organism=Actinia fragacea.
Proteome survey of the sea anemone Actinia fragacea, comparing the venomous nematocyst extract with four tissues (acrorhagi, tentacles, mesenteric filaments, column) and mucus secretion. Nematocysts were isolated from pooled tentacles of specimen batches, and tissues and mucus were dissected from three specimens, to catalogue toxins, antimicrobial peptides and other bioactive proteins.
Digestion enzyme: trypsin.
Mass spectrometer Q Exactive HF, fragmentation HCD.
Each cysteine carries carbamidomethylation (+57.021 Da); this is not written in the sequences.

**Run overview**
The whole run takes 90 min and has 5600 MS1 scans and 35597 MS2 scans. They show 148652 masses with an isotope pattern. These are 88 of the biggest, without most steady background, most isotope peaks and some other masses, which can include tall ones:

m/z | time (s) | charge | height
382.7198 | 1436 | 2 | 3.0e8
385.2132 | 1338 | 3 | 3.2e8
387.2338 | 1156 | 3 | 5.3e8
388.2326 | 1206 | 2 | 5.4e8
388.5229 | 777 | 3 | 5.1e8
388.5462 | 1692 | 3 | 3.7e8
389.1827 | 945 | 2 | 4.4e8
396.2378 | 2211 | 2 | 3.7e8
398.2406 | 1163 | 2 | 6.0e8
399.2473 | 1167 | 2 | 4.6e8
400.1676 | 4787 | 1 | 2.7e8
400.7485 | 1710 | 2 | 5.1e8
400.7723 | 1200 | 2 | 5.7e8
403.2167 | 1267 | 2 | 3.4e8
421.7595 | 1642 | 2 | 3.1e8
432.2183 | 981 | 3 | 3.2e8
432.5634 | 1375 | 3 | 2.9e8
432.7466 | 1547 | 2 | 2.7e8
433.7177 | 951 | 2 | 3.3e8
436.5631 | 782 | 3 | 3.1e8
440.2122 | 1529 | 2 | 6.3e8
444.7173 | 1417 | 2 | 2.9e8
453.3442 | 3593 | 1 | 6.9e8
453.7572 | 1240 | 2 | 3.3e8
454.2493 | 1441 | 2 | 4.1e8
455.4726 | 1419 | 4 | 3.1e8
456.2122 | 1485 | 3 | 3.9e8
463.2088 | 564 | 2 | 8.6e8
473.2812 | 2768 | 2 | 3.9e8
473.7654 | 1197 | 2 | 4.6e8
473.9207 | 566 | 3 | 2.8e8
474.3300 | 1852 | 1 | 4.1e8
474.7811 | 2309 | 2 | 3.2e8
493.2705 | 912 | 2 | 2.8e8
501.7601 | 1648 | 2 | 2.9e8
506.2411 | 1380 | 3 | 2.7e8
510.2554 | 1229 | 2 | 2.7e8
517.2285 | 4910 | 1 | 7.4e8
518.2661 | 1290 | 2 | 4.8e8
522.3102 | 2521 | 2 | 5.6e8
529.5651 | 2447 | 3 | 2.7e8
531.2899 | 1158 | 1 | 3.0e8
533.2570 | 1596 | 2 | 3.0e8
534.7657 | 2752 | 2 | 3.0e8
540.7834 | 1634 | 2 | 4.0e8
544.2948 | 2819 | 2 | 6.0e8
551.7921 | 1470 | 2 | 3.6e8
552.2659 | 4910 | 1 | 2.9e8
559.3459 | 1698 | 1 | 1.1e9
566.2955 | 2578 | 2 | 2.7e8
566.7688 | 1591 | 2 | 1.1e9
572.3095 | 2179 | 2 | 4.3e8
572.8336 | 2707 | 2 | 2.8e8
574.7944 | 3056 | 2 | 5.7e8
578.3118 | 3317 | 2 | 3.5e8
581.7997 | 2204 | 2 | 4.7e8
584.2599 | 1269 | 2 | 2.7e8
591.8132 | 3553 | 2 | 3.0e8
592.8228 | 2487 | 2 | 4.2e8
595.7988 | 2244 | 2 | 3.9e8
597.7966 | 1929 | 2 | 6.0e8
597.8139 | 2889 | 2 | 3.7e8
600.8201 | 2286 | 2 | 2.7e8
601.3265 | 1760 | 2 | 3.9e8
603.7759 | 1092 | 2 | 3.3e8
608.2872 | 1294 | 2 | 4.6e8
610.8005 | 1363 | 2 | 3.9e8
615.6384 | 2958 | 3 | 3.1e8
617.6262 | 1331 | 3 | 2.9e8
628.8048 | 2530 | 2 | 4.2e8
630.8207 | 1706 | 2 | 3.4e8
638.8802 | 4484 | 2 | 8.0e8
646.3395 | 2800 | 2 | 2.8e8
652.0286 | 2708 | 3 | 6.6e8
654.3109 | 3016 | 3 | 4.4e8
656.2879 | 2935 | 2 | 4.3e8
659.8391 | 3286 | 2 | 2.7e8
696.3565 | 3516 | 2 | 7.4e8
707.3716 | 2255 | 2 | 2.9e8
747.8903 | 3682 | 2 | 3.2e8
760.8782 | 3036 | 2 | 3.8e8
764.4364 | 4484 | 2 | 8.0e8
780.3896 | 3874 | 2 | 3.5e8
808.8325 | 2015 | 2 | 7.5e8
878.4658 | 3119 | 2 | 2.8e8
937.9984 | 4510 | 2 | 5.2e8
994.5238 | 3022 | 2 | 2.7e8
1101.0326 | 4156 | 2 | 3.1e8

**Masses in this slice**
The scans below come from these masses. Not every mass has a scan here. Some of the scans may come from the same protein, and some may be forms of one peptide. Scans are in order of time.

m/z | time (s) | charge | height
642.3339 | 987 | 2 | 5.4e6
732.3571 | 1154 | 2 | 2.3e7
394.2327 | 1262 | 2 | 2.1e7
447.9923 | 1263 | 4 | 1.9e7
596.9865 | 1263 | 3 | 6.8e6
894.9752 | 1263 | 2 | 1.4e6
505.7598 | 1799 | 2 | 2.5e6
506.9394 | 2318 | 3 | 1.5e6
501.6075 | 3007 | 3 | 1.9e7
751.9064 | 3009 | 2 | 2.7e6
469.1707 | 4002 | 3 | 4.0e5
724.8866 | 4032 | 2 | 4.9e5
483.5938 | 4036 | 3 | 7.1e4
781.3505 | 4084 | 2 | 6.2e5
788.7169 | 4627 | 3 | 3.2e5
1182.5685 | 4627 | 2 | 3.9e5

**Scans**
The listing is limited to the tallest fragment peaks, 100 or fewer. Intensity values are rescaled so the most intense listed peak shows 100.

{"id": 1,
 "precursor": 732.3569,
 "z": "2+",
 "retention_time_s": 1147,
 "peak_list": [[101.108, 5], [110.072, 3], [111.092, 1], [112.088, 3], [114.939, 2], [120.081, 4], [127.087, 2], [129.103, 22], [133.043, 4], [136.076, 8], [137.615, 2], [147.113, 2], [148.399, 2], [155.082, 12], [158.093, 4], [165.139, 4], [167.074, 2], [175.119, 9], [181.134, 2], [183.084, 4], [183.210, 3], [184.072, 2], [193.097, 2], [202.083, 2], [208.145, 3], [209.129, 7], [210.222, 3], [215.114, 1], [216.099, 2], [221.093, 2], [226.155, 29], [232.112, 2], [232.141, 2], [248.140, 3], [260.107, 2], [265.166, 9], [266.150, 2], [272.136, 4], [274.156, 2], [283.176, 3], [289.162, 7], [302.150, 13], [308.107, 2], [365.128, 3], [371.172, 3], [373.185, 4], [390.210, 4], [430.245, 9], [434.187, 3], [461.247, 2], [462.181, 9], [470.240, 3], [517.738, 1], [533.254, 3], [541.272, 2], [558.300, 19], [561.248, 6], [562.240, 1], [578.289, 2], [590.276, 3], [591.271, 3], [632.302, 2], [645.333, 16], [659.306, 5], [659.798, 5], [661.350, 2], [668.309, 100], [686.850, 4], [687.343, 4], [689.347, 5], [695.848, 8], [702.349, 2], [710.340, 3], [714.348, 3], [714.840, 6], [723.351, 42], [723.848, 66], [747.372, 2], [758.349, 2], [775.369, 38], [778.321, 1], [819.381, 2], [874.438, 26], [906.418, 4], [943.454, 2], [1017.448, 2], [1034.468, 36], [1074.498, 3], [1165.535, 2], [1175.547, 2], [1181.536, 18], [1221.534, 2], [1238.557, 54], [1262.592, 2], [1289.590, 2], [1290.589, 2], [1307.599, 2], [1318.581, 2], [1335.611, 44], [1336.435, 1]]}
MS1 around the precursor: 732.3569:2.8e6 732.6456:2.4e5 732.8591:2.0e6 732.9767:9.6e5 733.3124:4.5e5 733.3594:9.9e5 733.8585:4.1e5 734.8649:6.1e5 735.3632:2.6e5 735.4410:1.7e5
ID: unassigned

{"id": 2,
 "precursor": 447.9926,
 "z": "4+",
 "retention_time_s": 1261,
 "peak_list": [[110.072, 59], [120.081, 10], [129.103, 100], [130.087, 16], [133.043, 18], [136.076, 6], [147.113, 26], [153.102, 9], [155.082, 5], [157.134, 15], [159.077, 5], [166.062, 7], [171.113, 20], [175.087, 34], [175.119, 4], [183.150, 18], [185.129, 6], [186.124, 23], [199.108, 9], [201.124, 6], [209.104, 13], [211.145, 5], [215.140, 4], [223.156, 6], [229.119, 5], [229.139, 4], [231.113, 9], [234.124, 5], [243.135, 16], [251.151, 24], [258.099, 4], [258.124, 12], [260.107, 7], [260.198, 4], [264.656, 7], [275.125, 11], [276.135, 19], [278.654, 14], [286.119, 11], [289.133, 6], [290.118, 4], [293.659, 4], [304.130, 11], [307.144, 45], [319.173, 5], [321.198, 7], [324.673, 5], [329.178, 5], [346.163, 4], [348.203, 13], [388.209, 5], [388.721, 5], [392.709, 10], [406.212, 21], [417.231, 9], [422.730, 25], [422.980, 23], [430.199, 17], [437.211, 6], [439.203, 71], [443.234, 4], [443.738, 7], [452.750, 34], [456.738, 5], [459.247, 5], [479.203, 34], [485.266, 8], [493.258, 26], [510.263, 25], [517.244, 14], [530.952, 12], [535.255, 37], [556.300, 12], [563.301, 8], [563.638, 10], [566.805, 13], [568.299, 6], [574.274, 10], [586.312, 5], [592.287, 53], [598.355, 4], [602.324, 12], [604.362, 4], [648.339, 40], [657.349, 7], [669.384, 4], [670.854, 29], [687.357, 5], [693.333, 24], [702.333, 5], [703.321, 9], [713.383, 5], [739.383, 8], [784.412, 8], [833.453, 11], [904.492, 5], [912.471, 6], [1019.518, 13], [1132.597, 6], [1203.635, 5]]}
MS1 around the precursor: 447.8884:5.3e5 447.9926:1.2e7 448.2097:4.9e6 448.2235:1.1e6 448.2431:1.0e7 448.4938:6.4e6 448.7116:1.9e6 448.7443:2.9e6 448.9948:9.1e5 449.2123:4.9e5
ID: TPLHHAIDAGKIEVCK [near certain, 99%]
Peak assignments: 129.103 y1-H2O | 110.072 imm(H) | 307.144 y2 | 648.339 y5 | 535.255 y4 | 452.750 y8++ | 670.854 y12++ | 147.113 y1 | 493.258 y13+++ | 422.730 y15++++ | 510.263 y9++ | 422.980 y15++++ iso1 | 406.212 y3 | 171.113 a2 | 133.043 imm(C(cam)) | 130.087 y1-NH3 | 517.244 y4-H2O | 1019.518 y9 | 566.805 y10++ | 348.203 internal PLH | 556.300 internal PLHHA | 530.952 y14+++ | 602.324 y11++ | 833.453 y7 | 563.638 y15+++ iso1 | 199.108 b2 | 417.231 y7++ | 563.301 y15+++ | 739.383 y13++ | 657.349 b6 | 443.738 prec-NH3++++ | 1132.597 y10 | 289.133 y2-H2O | 568.299 b5-H2O | 437.211 internal HAID | 904.492 y8 | 329.178 b6++ | 459.247 internal LHHA | 586.312 b5 | 1203.635 y11 | 388.209 internal LHH | 388.721 y6++ | 324.673 y5++ | 669.384 internal PLHHAI | 290.118 y2-NH3 | 293.659 b5++ | 443.234 b8++ | 346.163 internal HHA

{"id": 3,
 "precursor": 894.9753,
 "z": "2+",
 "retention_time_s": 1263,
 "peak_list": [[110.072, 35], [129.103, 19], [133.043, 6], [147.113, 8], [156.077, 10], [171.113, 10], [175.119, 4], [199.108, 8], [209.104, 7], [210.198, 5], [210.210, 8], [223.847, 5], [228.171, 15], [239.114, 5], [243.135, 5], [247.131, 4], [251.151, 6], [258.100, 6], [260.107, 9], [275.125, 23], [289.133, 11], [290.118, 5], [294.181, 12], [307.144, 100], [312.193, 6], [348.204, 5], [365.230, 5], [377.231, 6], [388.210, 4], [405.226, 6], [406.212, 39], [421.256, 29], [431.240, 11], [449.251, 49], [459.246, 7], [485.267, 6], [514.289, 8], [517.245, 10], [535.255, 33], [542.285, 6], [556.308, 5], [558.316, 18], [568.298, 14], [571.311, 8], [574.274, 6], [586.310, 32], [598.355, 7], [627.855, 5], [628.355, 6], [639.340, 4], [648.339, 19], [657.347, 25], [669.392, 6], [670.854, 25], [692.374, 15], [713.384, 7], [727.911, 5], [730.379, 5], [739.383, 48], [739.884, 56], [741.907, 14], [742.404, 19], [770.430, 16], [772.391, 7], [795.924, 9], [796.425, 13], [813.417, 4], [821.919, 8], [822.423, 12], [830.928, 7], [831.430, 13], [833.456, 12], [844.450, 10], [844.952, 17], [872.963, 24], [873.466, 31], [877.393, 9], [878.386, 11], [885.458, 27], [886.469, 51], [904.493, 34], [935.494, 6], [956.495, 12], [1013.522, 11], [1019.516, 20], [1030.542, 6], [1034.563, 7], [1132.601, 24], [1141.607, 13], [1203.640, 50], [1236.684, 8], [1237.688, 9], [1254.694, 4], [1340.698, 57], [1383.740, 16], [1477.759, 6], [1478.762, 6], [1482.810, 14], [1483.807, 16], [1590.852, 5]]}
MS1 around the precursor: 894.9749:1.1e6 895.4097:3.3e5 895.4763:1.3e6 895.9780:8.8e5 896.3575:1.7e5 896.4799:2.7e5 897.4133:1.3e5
Same neutral mass as scan 2, at another charge and at about the same time. The peaks in common include that scan's y5, y7, y8, y9, y10, y11, y12++ and y13++.
ID: TPLHHAIDAGKIEVCK [near certain, 99%]
Peak assignments: 307.144 y2 | 1340.698 y12 | 739.884 y13++ iso1 | 886.469 prec-NH3++ | 1203.640 y11 | 449.251 b4 | 739.383 y13++ | 406.212 y3 | 110.072 imm(H) | 904.493 y8 | 535.255 y4 | 586.310 b5 | 421.256 a4 | 885.458 b8 | 657.347 b6 | 670.854 y12++ | 1132.601 y10 | 275.125 internal HH | 1019.516 y9 | 129.103 y1-H2O | 742.404 b14++ iso1 | 648.339 y5 | 558.316 a5 | 844.952 y15++ iso1 | 770.430 b7 | 1383.740 b13 | 1483.807 b14 iso1 | 692.374 b13++ | 568.298 b5-H2O | 741.907 b14++ | 1482.810 b14 | 796.425 y14++ iso1 | 1141.607 b11 | 294.181 b3-H2O | 822.423 b15++ iso1 | 956.495 b9 | 833.456 y7 | 431.240 b4-H2O | 1013.522 b10 | 289.133 y2-H2O | 517.245 y4-H2O | 171.113 a2 | 844.450 y15++ | 260.107 internal VC | 795.924 y14++ | 1237.688 b12-H2O iso1 | 147.113 y1 | 1236.684 b12-H2O | 199.108 b2 | 821.919 b15++ | 571.311 b11++ | 209.104 internal HA | 459.246 internal LHHA | 1478.762 y13 iso1 | 251.151 internal LH | 133.043 imm(C(cam)) | 1477.759 y13 | 312.193 b3 | 628.355 b12++ iso1 | 1590.852 y14 | 348.204 internal PLH | 730.379 y13-H2O++ | 627.855 b12++ | 243.135 internal IE | 290.118 y2-NH3 | 639.340 b6-H2O | 388.210 internal LHH | 1254.694 b12 | 813.417 b15-NH3++ | 247.131 internal HH-CO

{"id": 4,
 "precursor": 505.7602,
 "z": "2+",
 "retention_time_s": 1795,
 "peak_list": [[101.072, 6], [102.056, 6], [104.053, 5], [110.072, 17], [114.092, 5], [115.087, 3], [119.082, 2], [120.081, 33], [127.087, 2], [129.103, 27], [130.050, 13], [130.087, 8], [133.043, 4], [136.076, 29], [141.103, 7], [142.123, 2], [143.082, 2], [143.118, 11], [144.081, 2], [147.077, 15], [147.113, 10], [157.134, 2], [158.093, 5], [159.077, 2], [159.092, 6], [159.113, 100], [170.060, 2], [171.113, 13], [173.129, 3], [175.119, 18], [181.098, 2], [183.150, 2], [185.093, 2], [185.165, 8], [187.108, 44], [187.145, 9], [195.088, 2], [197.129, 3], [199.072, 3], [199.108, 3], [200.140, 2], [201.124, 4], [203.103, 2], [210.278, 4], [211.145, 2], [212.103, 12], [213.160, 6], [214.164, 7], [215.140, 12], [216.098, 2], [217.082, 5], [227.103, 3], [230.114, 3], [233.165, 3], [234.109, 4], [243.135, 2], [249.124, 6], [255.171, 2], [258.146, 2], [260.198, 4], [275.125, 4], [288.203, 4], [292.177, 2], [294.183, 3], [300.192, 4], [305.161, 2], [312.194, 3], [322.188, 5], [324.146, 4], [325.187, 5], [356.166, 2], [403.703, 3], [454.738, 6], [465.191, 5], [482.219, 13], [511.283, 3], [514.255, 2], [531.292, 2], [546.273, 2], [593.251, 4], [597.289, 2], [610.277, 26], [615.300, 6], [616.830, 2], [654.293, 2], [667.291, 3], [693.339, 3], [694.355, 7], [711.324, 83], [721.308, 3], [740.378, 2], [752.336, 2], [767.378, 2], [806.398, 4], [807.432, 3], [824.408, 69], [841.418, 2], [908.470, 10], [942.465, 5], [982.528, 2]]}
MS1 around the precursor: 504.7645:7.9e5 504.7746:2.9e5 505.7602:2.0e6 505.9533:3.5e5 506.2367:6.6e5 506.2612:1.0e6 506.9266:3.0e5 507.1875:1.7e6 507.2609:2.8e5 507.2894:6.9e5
ID: SVITQCFR [near certain, 99%]
Peak assignments: 159.113 a2 | 711.324 y5 | 824.408 y6 | 187.108 b2 | 120.081 imm(F) | 610.277 y4 | 175.119 y1 | 482.219 y3 | 212.103 internal TQ-H2O | 215.140 internal IT | 187.145 internal IT-CO | 185.165 internal VI-CO | 213.160 internal VI | 101.072 imm(Q) | 158.093 y1-NH3 | 322.188 y2 | 465.191 y3-NH3 | 806.398 y6-H2O | 133.043 imm(C(cam)) | 593.251 y4-NH3 | 300.192 b3 | 197.129 internal IT-H2O | 230.114 internal TQ | 403.703 y6-H2O++ | 511.283 b5-H2O | 305.161 y2-NH3 | 356.166 y5++

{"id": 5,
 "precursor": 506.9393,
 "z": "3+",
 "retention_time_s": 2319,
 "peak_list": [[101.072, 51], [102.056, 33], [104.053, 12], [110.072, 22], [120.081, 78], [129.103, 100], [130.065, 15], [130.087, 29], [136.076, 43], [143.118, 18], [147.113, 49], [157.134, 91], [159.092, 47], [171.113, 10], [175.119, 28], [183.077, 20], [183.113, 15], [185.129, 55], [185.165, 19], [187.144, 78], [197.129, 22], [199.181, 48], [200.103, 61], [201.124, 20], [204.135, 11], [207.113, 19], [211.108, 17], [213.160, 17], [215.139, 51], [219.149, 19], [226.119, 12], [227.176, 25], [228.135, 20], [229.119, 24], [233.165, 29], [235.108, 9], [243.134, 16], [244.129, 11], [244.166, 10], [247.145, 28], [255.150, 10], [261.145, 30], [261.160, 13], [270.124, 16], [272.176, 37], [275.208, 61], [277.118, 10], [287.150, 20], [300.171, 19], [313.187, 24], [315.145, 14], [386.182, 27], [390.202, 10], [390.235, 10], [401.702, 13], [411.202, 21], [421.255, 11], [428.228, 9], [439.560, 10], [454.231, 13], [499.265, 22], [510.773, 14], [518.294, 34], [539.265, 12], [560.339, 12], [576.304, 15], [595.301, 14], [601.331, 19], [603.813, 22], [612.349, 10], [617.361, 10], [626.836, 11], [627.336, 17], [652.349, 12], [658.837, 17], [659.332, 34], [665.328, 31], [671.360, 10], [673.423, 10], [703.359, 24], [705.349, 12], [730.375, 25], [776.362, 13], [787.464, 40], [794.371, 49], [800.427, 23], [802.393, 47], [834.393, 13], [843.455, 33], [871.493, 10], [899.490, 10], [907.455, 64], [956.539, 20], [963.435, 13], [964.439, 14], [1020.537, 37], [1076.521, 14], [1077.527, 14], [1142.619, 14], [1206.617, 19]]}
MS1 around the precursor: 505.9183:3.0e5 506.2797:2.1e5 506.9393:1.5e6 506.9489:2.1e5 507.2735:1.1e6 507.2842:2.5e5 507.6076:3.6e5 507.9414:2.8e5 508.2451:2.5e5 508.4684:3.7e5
ID: IAQWLLEM(ox)GADKK [near certain, 99%]
Peak assignments: 129.103 y1-H2O | 157.134 a2 | 907.455 y8 | 275.208 y2 | 185.129 b2 | 101.072 imm(Q) | 794.371 y7 | 147.113 y1 | 159.092 imm(W) | 1020.537 y9 | 659.332 y11-NH3++ | 518.294 y5 | 843.455 y8-CH4SO | 102.056 imm(E) | 665.328 y6 | 130.087 y1-NH3 | 386.182 internal AQW | 730.375 y7-CH4SO | 703.359 y12++ | 313.187 b3 | 603.813 y10++ | 499.265 b4 | 956.539 y9-CH4SO | 601.331 y6-CH4SO | 1206.617 y10 | 658.837 y11-H2O++ | 595.301 y10-NH3++ | 1142.619 y10-CH4SO | 510.773 y9++ | 776.362 y7-H2O | 454.231 y8++ | 104.053 imm(M) | 612.349 b5 | 671.360 y12-CH4SO++ | 390.235 y3 | 428.228 internal QWL

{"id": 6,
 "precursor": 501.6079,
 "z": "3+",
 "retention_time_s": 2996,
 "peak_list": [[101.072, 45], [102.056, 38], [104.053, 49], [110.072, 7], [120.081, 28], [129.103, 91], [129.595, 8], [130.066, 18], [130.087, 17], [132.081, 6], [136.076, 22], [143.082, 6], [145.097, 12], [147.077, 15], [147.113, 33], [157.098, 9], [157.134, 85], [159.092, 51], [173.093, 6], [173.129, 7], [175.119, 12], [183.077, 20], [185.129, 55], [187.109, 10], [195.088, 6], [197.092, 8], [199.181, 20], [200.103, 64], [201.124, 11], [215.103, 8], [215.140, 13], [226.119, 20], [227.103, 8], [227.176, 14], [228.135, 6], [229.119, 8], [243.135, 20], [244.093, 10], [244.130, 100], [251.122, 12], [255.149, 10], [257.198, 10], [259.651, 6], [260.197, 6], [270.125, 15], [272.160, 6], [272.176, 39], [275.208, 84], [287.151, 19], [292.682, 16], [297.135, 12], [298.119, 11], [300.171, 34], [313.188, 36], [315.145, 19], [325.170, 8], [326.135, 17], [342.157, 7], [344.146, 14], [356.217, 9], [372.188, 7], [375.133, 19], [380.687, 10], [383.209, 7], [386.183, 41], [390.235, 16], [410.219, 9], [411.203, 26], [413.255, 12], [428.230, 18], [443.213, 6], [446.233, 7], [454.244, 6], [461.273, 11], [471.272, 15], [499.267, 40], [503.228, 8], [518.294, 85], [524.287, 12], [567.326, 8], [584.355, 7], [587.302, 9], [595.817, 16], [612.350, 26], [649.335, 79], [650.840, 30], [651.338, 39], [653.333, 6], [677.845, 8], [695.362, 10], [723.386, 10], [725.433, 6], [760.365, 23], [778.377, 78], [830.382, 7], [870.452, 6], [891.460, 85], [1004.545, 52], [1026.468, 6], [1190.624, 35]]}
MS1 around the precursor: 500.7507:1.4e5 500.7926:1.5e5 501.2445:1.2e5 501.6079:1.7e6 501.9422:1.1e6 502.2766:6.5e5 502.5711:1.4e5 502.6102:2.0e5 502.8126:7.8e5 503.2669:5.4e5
Relative to scan 5, the neutral mass is about 15.99 Da lighter. Recurring here: scan 5's b2, b3, b4, b5, y1, y2, y3 and y5. Moved by the same mass, divided by the ion's charge: scan 5's y6 to 649.335, y7 to 778.377, y8 to 891.460, y8++ to 446.233, y9 to 1004.545.
ID: IAQWLLEMGADKK [near certain, 99%]
Peak assignments: 244.130 internal DK | 129.103 y1-H2O | 518.294 y5 | 891.460 y8 | 157.134 a2 | 275.208 y2 | 649.335 y6 | 778.377 y7 | 200.103 internal AQ | 185.129 b2 | 1004.545 y9 | 159.092 imm(W) | 104.053 imm(M) | 101.072 imm(Q) | 386.183 internal AQW | 499.267 b4 | 272.176 internal WL-CO | 651.338 y11-NH3++ | 102.056 imm(E) | 313.188 b3 | 1190.624 y10 | 300.171 internal WL | 147.113 y1 | 650.840 y11-H2O++ | 612.350 b5 | 760.365 y7-H2O | 243.135 internal LE | 199.181 internal LL-CO | 315.145 internal QW | 287.151 internal QW-CO | 375.133 internal MGAD | 428.230 internal QWL | 130.087 y1-NH3 | 390.235 y3 | 595.817 y10++ | 471.272 a4 | 227.176 internal LL | 215.140 internal LE-CO | 413.255 internal WLL | 461.273 y4 | 380.687 y7-H2O++ | 695.362 y12++ | 187.109 y3-NH3++ | 257.198 y2-H2O | 244.093 internal GAD | 356.217 internal LLE | 587.302 y10-NH3++ | 325.170 y6++ | 129.595 y2-NH3++ | 584.355 a5 | 372.188 internal GADK | 446.233 y8++ | 259.651 y5++ | 725.433 b6

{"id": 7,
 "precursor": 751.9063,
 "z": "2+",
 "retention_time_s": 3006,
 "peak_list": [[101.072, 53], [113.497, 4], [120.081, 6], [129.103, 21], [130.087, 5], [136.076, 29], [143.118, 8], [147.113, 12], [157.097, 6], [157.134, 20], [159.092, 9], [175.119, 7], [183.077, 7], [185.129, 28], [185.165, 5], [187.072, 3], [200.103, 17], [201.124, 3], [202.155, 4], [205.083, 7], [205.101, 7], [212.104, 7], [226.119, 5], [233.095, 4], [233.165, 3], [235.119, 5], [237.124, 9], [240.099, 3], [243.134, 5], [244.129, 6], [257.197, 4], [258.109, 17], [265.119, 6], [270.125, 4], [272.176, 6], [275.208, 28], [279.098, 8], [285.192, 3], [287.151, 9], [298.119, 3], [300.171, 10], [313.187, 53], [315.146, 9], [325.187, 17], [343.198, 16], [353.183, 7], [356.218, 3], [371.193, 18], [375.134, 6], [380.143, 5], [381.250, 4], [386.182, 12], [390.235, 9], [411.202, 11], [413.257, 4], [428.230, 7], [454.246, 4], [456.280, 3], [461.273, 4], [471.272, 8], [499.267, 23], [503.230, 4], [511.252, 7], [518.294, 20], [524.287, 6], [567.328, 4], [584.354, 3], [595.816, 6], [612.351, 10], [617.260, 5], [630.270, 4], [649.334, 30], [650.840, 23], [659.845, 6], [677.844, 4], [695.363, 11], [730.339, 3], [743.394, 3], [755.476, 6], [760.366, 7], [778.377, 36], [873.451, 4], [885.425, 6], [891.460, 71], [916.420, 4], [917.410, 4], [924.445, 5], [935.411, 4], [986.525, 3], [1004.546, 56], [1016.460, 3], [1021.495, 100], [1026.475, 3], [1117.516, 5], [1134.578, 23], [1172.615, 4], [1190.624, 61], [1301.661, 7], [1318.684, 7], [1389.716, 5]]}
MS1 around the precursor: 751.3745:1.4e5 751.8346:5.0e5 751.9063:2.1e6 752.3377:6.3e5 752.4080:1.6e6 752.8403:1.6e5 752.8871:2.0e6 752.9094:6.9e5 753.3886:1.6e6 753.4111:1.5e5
The same neutral mass as scan 6, in a different charge state and at about the same time. Shared peaks include scan 6's y5, y6, y7, y8, y9, y10, y10++ and y12++.
ID: IAQWLLEMGADKK [near certain, 99%]
Peak assignments: 891.460 y8 | 1190.624 y10 | 1004.546 y9 | 313.187 b3 | 101.072 imm(Q) | 778.377 y7 | 649.334 y6 | 275.208 y2 | 185.129 b2 | 499.267 b4 | 650.840 y11-H2O++ | 129.103 y1-H2O | 518.294 y5 | 157.134 a2 | 200.103 internal AQ | 386.182 internal AQW | 147.113 y1 | 695.363 y12++ | 612.351 b5 | 300.171 internal WL | 315.146 internal QW | 287.151 internal QW-CO | 159.092 imm(W) | 390.235 y3 | 471.272 a4 | 1318.684 y11 | 1301.661 y11-NH3 | 760.366 y7-H2O | 428.230 internal QWL | 659.845 y11++ | 595.816 y10++ | 375.134 internal MGAD | 244.129 internal DK | 272.176 internal WL-CO | 1389.716 y12 | 243.134 internal LE | 130.087 y1-NH3 | 873.451 y8-H2O | 1172.615 y10-H2O | 461.273 y4 | 413.257 internal WLL | 257.197 y2-H2O | 743.394 prec-NH3++ | 285.192 a3 | 584.354 a5 | 356.218 internal LLE | 187.072 internal AD
Looks chimeric with: EAGIIPSQIYEER (2+), giving 175.119 y1 | 258.109 b3 | 371.193 b4 | 924.445 y7 | 1021.495 y8 | 1134.578 y9

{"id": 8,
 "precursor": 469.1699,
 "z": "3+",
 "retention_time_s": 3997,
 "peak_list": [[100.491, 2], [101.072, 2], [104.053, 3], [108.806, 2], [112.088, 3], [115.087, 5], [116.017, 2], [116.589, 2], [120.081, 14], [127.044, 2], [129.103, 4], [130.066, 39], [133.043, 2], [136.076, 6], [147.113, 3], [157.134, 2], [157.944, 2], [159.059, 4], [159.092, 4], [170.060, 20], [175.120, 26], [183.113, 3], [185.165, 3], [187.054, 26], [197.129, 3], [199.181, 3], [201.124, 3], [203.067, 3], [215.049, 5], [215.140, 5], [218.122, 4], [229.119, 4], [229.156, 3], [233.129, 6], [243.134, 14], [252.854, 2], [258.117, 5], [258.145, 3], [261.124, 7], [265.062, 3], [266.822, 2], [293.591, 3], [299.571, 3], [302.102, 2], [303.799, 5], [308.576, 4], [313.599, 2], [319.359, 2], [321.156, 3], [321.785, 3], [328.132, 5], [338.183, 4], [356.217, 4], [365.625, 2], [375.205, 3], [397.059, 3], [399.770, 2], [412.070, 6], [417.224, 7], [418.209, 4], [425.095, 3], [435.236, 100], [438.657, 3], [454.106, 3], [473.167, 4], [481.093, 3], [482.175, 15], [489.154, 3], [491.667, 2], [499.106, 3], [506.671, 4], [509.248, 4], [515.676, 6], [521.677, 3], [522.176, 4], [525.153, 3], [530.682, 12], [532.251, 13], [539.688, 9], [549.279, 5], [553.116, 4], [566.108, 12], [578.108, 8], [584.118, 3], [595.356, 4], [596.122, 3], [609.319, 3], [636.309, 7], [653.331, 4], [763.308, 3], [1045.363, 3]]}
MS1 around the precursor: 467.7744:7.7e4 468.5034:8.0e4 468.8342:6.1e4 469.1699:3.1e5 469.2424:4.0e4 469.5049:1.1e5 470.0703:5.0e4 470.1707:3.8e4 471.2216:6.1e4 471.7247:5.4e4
ID: not identified

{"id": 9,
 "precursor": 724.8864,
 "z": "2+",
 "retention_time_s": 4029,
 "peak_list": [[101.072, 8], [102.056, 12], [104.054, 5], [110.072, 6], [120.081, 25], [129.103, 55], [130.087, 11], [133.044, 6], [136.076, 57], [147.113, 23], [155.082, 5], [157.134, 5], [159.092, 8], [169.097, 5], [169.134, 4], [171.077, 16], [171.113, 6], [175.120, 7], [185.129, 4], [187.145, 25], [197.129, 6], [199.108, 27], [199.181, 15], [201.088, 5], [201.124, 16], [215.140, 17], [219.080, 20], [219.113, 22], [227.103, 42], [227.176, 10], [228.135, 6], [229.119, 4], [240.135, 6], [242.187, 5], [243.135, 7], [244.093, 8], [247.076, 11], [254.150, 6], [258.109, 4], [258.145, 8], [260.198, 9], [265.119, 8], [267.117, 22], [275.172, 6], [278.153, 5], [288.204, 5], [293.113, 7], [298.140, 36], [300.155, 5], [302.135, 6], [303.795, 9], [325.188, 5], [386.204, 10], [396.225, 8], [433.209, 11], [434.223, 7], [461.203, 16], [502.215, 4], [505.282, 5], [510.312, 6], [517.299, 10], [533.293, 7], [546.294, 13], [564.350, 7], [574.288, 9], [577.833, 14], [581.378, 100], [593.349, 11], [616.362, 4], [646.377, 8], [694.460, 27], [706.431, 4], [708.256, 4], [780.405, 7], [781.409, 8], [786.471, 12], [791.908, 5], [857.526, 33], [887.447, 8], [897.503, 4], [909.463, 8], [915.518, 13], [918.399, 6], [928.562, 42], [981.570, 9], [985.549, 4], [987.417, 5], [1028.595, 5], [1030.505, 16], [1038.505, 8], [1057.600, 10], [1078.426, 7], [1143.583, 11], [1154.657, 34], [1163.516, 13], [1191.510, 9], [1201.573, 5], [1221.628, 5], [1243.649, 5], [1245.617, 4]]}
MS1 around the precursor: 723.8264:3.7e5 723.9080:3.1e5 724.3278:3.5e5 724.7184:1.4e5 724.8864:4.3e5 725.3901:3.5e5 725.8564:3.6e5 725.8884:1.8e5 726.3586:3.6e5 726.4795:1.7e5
ID: YMPEAYLPPVLR [near certain, 99%]
Peak assignments: 581.378 y5 | 136.076 imm(Y) | 928.562 y8 | 298.140 internal PEA | 1154.657 y10 | 857.526 y7 | 694.460 y6 | 267.117 a2 | 461.203 internal PEAY | 577.833 y10++ | 102.056 imm(E) | 1057.600 y9 | 574.288 internal PEAYL | 175.120 y1 | 564.350 y5-NH3 | 288.204 y2 | 104.054 imm(M)

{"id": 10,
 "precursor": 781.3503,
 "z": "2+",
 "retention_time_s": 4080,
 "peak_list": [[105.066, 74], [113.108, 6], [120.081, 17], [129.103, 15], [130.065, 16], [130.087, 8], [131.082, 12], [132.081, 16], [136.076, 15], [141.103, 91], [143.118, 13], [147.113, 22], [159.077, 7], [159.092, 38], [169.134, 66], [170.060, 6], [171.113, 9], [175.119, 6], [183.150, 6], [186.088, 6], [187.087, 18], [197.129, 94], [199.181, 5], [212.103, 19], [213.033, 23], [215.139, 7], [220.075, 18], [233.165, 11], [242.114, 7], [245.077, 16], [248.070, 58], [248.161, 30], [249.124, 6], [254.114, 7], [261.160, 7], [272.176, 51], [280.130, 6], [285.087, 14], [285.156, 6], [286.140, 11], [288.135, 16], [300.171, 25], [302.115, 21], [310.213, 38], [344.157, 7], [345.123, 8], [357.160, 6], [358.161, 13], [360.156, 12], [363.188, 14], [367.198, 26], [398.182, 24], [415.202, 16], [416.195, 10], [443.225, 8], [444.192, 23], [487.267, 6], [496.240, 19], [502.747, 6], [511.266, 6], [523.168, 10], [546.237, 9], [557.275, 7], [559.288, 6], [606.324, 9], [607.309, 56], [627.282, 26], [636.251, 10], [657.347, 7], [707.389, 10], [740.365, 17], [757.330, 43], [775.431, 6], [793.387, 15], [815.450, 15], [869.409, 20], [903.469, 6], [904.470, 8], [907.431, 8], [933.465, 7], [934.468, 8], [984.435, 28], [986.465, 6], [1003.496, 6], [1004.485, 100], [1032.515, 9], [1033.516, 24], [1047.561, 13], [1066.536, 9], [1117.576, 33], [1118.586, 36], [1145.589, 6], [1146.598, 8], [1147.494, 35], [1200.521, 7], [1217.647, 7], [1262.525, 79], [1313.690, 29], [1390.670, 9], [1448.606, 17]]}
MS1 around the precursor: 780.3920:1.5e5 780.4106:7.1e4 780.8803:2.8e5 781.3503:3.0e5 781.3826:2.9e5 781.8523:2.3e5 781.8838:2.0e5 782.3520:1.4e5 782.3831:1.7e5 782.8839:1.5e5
ID: IWDYDELMEGYK [near certain, 99%]
Peak assignments: 1262.525 y10 | 272.176 a2 | 159.092 imm(W) | 1147.494 y9 | 984.435 y8 | 627.282 y5 | 367.198 y3 | 300.171 b2 | 147.113 y1 | 869.409 y7 | 496.240 y4 | 740.365 y6 | 1448.606 y11 | 415.202 b3 | 129.103 y1-H2O | 136.076 imm(Y) | 358.161 internal DEL | 523.168 internal DYDE | 130.087 y1-NH3

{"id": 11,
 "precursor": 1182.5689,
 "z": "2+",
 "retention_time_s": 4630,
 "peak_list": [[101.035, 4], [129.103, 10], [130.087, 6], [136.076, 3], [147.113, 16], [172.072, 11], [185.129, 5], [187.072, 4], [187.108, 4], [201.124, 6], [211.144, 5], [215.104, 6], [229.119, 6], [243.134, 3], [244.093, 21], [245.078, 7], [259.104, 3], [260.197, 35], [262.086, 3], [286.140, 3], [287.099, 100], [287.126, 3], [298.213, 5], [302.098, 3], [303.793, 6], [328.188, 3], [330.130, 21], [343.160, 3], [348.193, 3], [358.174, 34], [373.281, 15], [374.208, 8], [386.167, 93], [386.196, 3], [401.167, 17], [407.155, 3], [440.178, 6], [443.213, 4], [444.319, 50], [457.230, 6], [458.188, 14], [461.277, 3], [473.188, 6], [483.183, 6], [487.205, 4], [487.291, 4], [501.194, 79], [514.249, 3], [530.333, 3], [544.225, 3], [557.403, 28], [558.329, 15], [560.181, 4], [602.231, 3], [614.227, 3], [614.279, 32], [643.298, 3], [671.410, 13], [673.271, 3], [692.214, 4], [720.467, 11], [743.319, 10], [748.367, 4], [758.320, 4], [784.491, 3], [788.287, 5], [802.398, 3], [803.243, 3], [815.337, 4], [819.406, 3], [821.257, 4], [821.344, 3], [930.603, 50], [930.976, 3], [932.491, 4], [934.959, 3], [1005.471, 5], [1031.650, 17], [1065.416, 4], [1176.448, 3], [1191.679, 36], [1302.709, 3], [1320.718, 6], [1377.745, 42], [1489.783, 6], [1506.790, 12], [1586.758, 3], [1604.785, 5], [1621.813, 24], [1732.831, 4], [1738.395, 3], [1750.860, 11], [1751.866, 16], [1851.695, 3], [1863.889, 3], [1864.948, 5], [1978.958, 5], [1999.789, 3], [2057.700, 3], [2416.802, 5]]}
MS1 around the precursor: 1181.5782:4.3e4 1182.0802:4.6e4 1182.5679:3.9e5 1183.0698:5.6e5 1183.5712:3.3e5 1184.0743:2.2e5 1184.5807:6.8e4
ID: (carb)-GADVDLEDEGECTPLYIAILK [very likely, 90%]
Peak assignments: 287.099 b3 | 386.167 b4 | 501.194 b5 | 444.319 y4 | 930.603 y8 | 1377.745 y12 | 1191.679 y10 | 260.197 y2 | 358.174 a4 | 614.279 b6 | 557.403 y5 | 1621.813 y14 | 330.130 internal DVD | 1031.650 y9 | 401.167 internal ADVD | 147.113 y1 | 1751.866 y15 iso1 | 373.281 y3 | 558.329 internal PLYIA | 671.410 internal PLYIAI | 1506.790 y13 | 720.467 y6 | 1750.860 y15 | 172.072 b2 | 743.319 b7 | 129.103 y1-H2O | 374.208 internal PLY | 245.078 internal ED | 483.183 b5-H2O | 201.124 internal DL-CO | 130.087 y1-NH3 | 457.230 internal VDLE | 1320.718 y11 | 473.188 internal DLED | 229.119 internal DL | 215.104 internal DV | 1978.958 y17 | 298.213 internal IAI | 211.144 internal PL | 185.129 internal IA | 1604.785 y14-NH3 | 187.108 internal DV-CO | 487.291 internal PLYI | 187.072 internal AD | 443.213 internal DVDL | 101.035 b1 | 487.205 internal LEDE | 328.188 internal VDL | 1302.709 y11-H2O | 259.104 a3 | 348.193 internal YIA | 461.277 internal LYIA | 136.076 imm(Y) | 302.098 internal DEG | 243.134 internal LE | 286.140 internal ADV | 262.086 internal CT

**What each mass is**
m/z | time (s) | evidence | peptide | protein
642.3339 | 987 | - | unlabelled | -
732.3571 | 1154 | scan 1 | unlabelled | -
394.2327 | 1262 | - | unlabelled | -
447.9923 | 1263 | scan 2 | TPLHHAIDAGKIEVCK | Myotrophin-like (A0A6P8J7P5)
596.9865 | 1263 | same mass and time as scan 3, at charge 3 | TPLHHAIDAGKIEVCK | Myotrophin-like (A0A6P8J7P5)
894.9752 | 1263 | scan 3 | TPLHHAIDAGKIEVCK | Myotrophin-like (A0A6P8J7P5)
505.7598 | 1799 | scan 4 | SVITQCFR | Asparagine--tRNA ligase, cytoplasmic (A0A6P8HQ84)
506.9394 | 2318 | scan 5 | IAQWLLEM(ox)GADKK | Myotrophin-like (A0A6P8J7P5)
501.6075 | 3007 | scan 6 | IAQWLLEMGADKK | Myotrophin-like (A0A6P8J7P5)
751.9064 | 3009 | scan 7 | IAQWLLEMGADKK | Myotrophin-like (A0A6P8J7P5)
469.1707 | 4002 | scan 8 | unlabelled | -
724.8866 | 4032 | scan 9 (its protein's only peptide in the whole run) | YMPEAYLPPVLR | CSC1-like protein 2 isoform X1 (A0A6P8I6N7) (rests on one peptide)
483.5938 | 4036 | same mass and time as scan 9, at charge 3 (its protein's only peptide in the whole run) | YMPEAYLPPVLR | CSC1-like protein 2 isoform X1 (A0A6P8I6N7) (rests on one peptide)
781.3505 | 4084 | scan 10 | IWDYDELMEGYK | Asparagine--tRNA ligase, cytoplasmic (A0A6P8HQ84)
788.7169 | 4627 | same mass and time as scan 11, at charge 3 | (carb)-GADVDLEDEGECTPLYIAILK | Myotrophin-like (A0A6P8J7P5)
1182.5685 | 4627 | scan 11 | (carb)-GADVDLEDEGECTPLYIAILK | Myotrophin-like (A0A6P8J7P5)

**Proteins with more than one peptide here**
- Scans 2, 3, 5, 6, 7 and 11: 3 peptides of Myotrophin-like (LOC116307112, A0A6P8J7P5, Actinia tenebrosa). These scans cover residues 36-51, 57-77 and 82-94 of its 117 residues.
- Scans 4 and 10: 2 peptides of Asparagine--tRNA ligase, cytoplasmic (LOC116293898, A0A6P8HQ84, Actinia tenebrosa). These scans cover residues 313-320 and 542-553 of its 611 residues.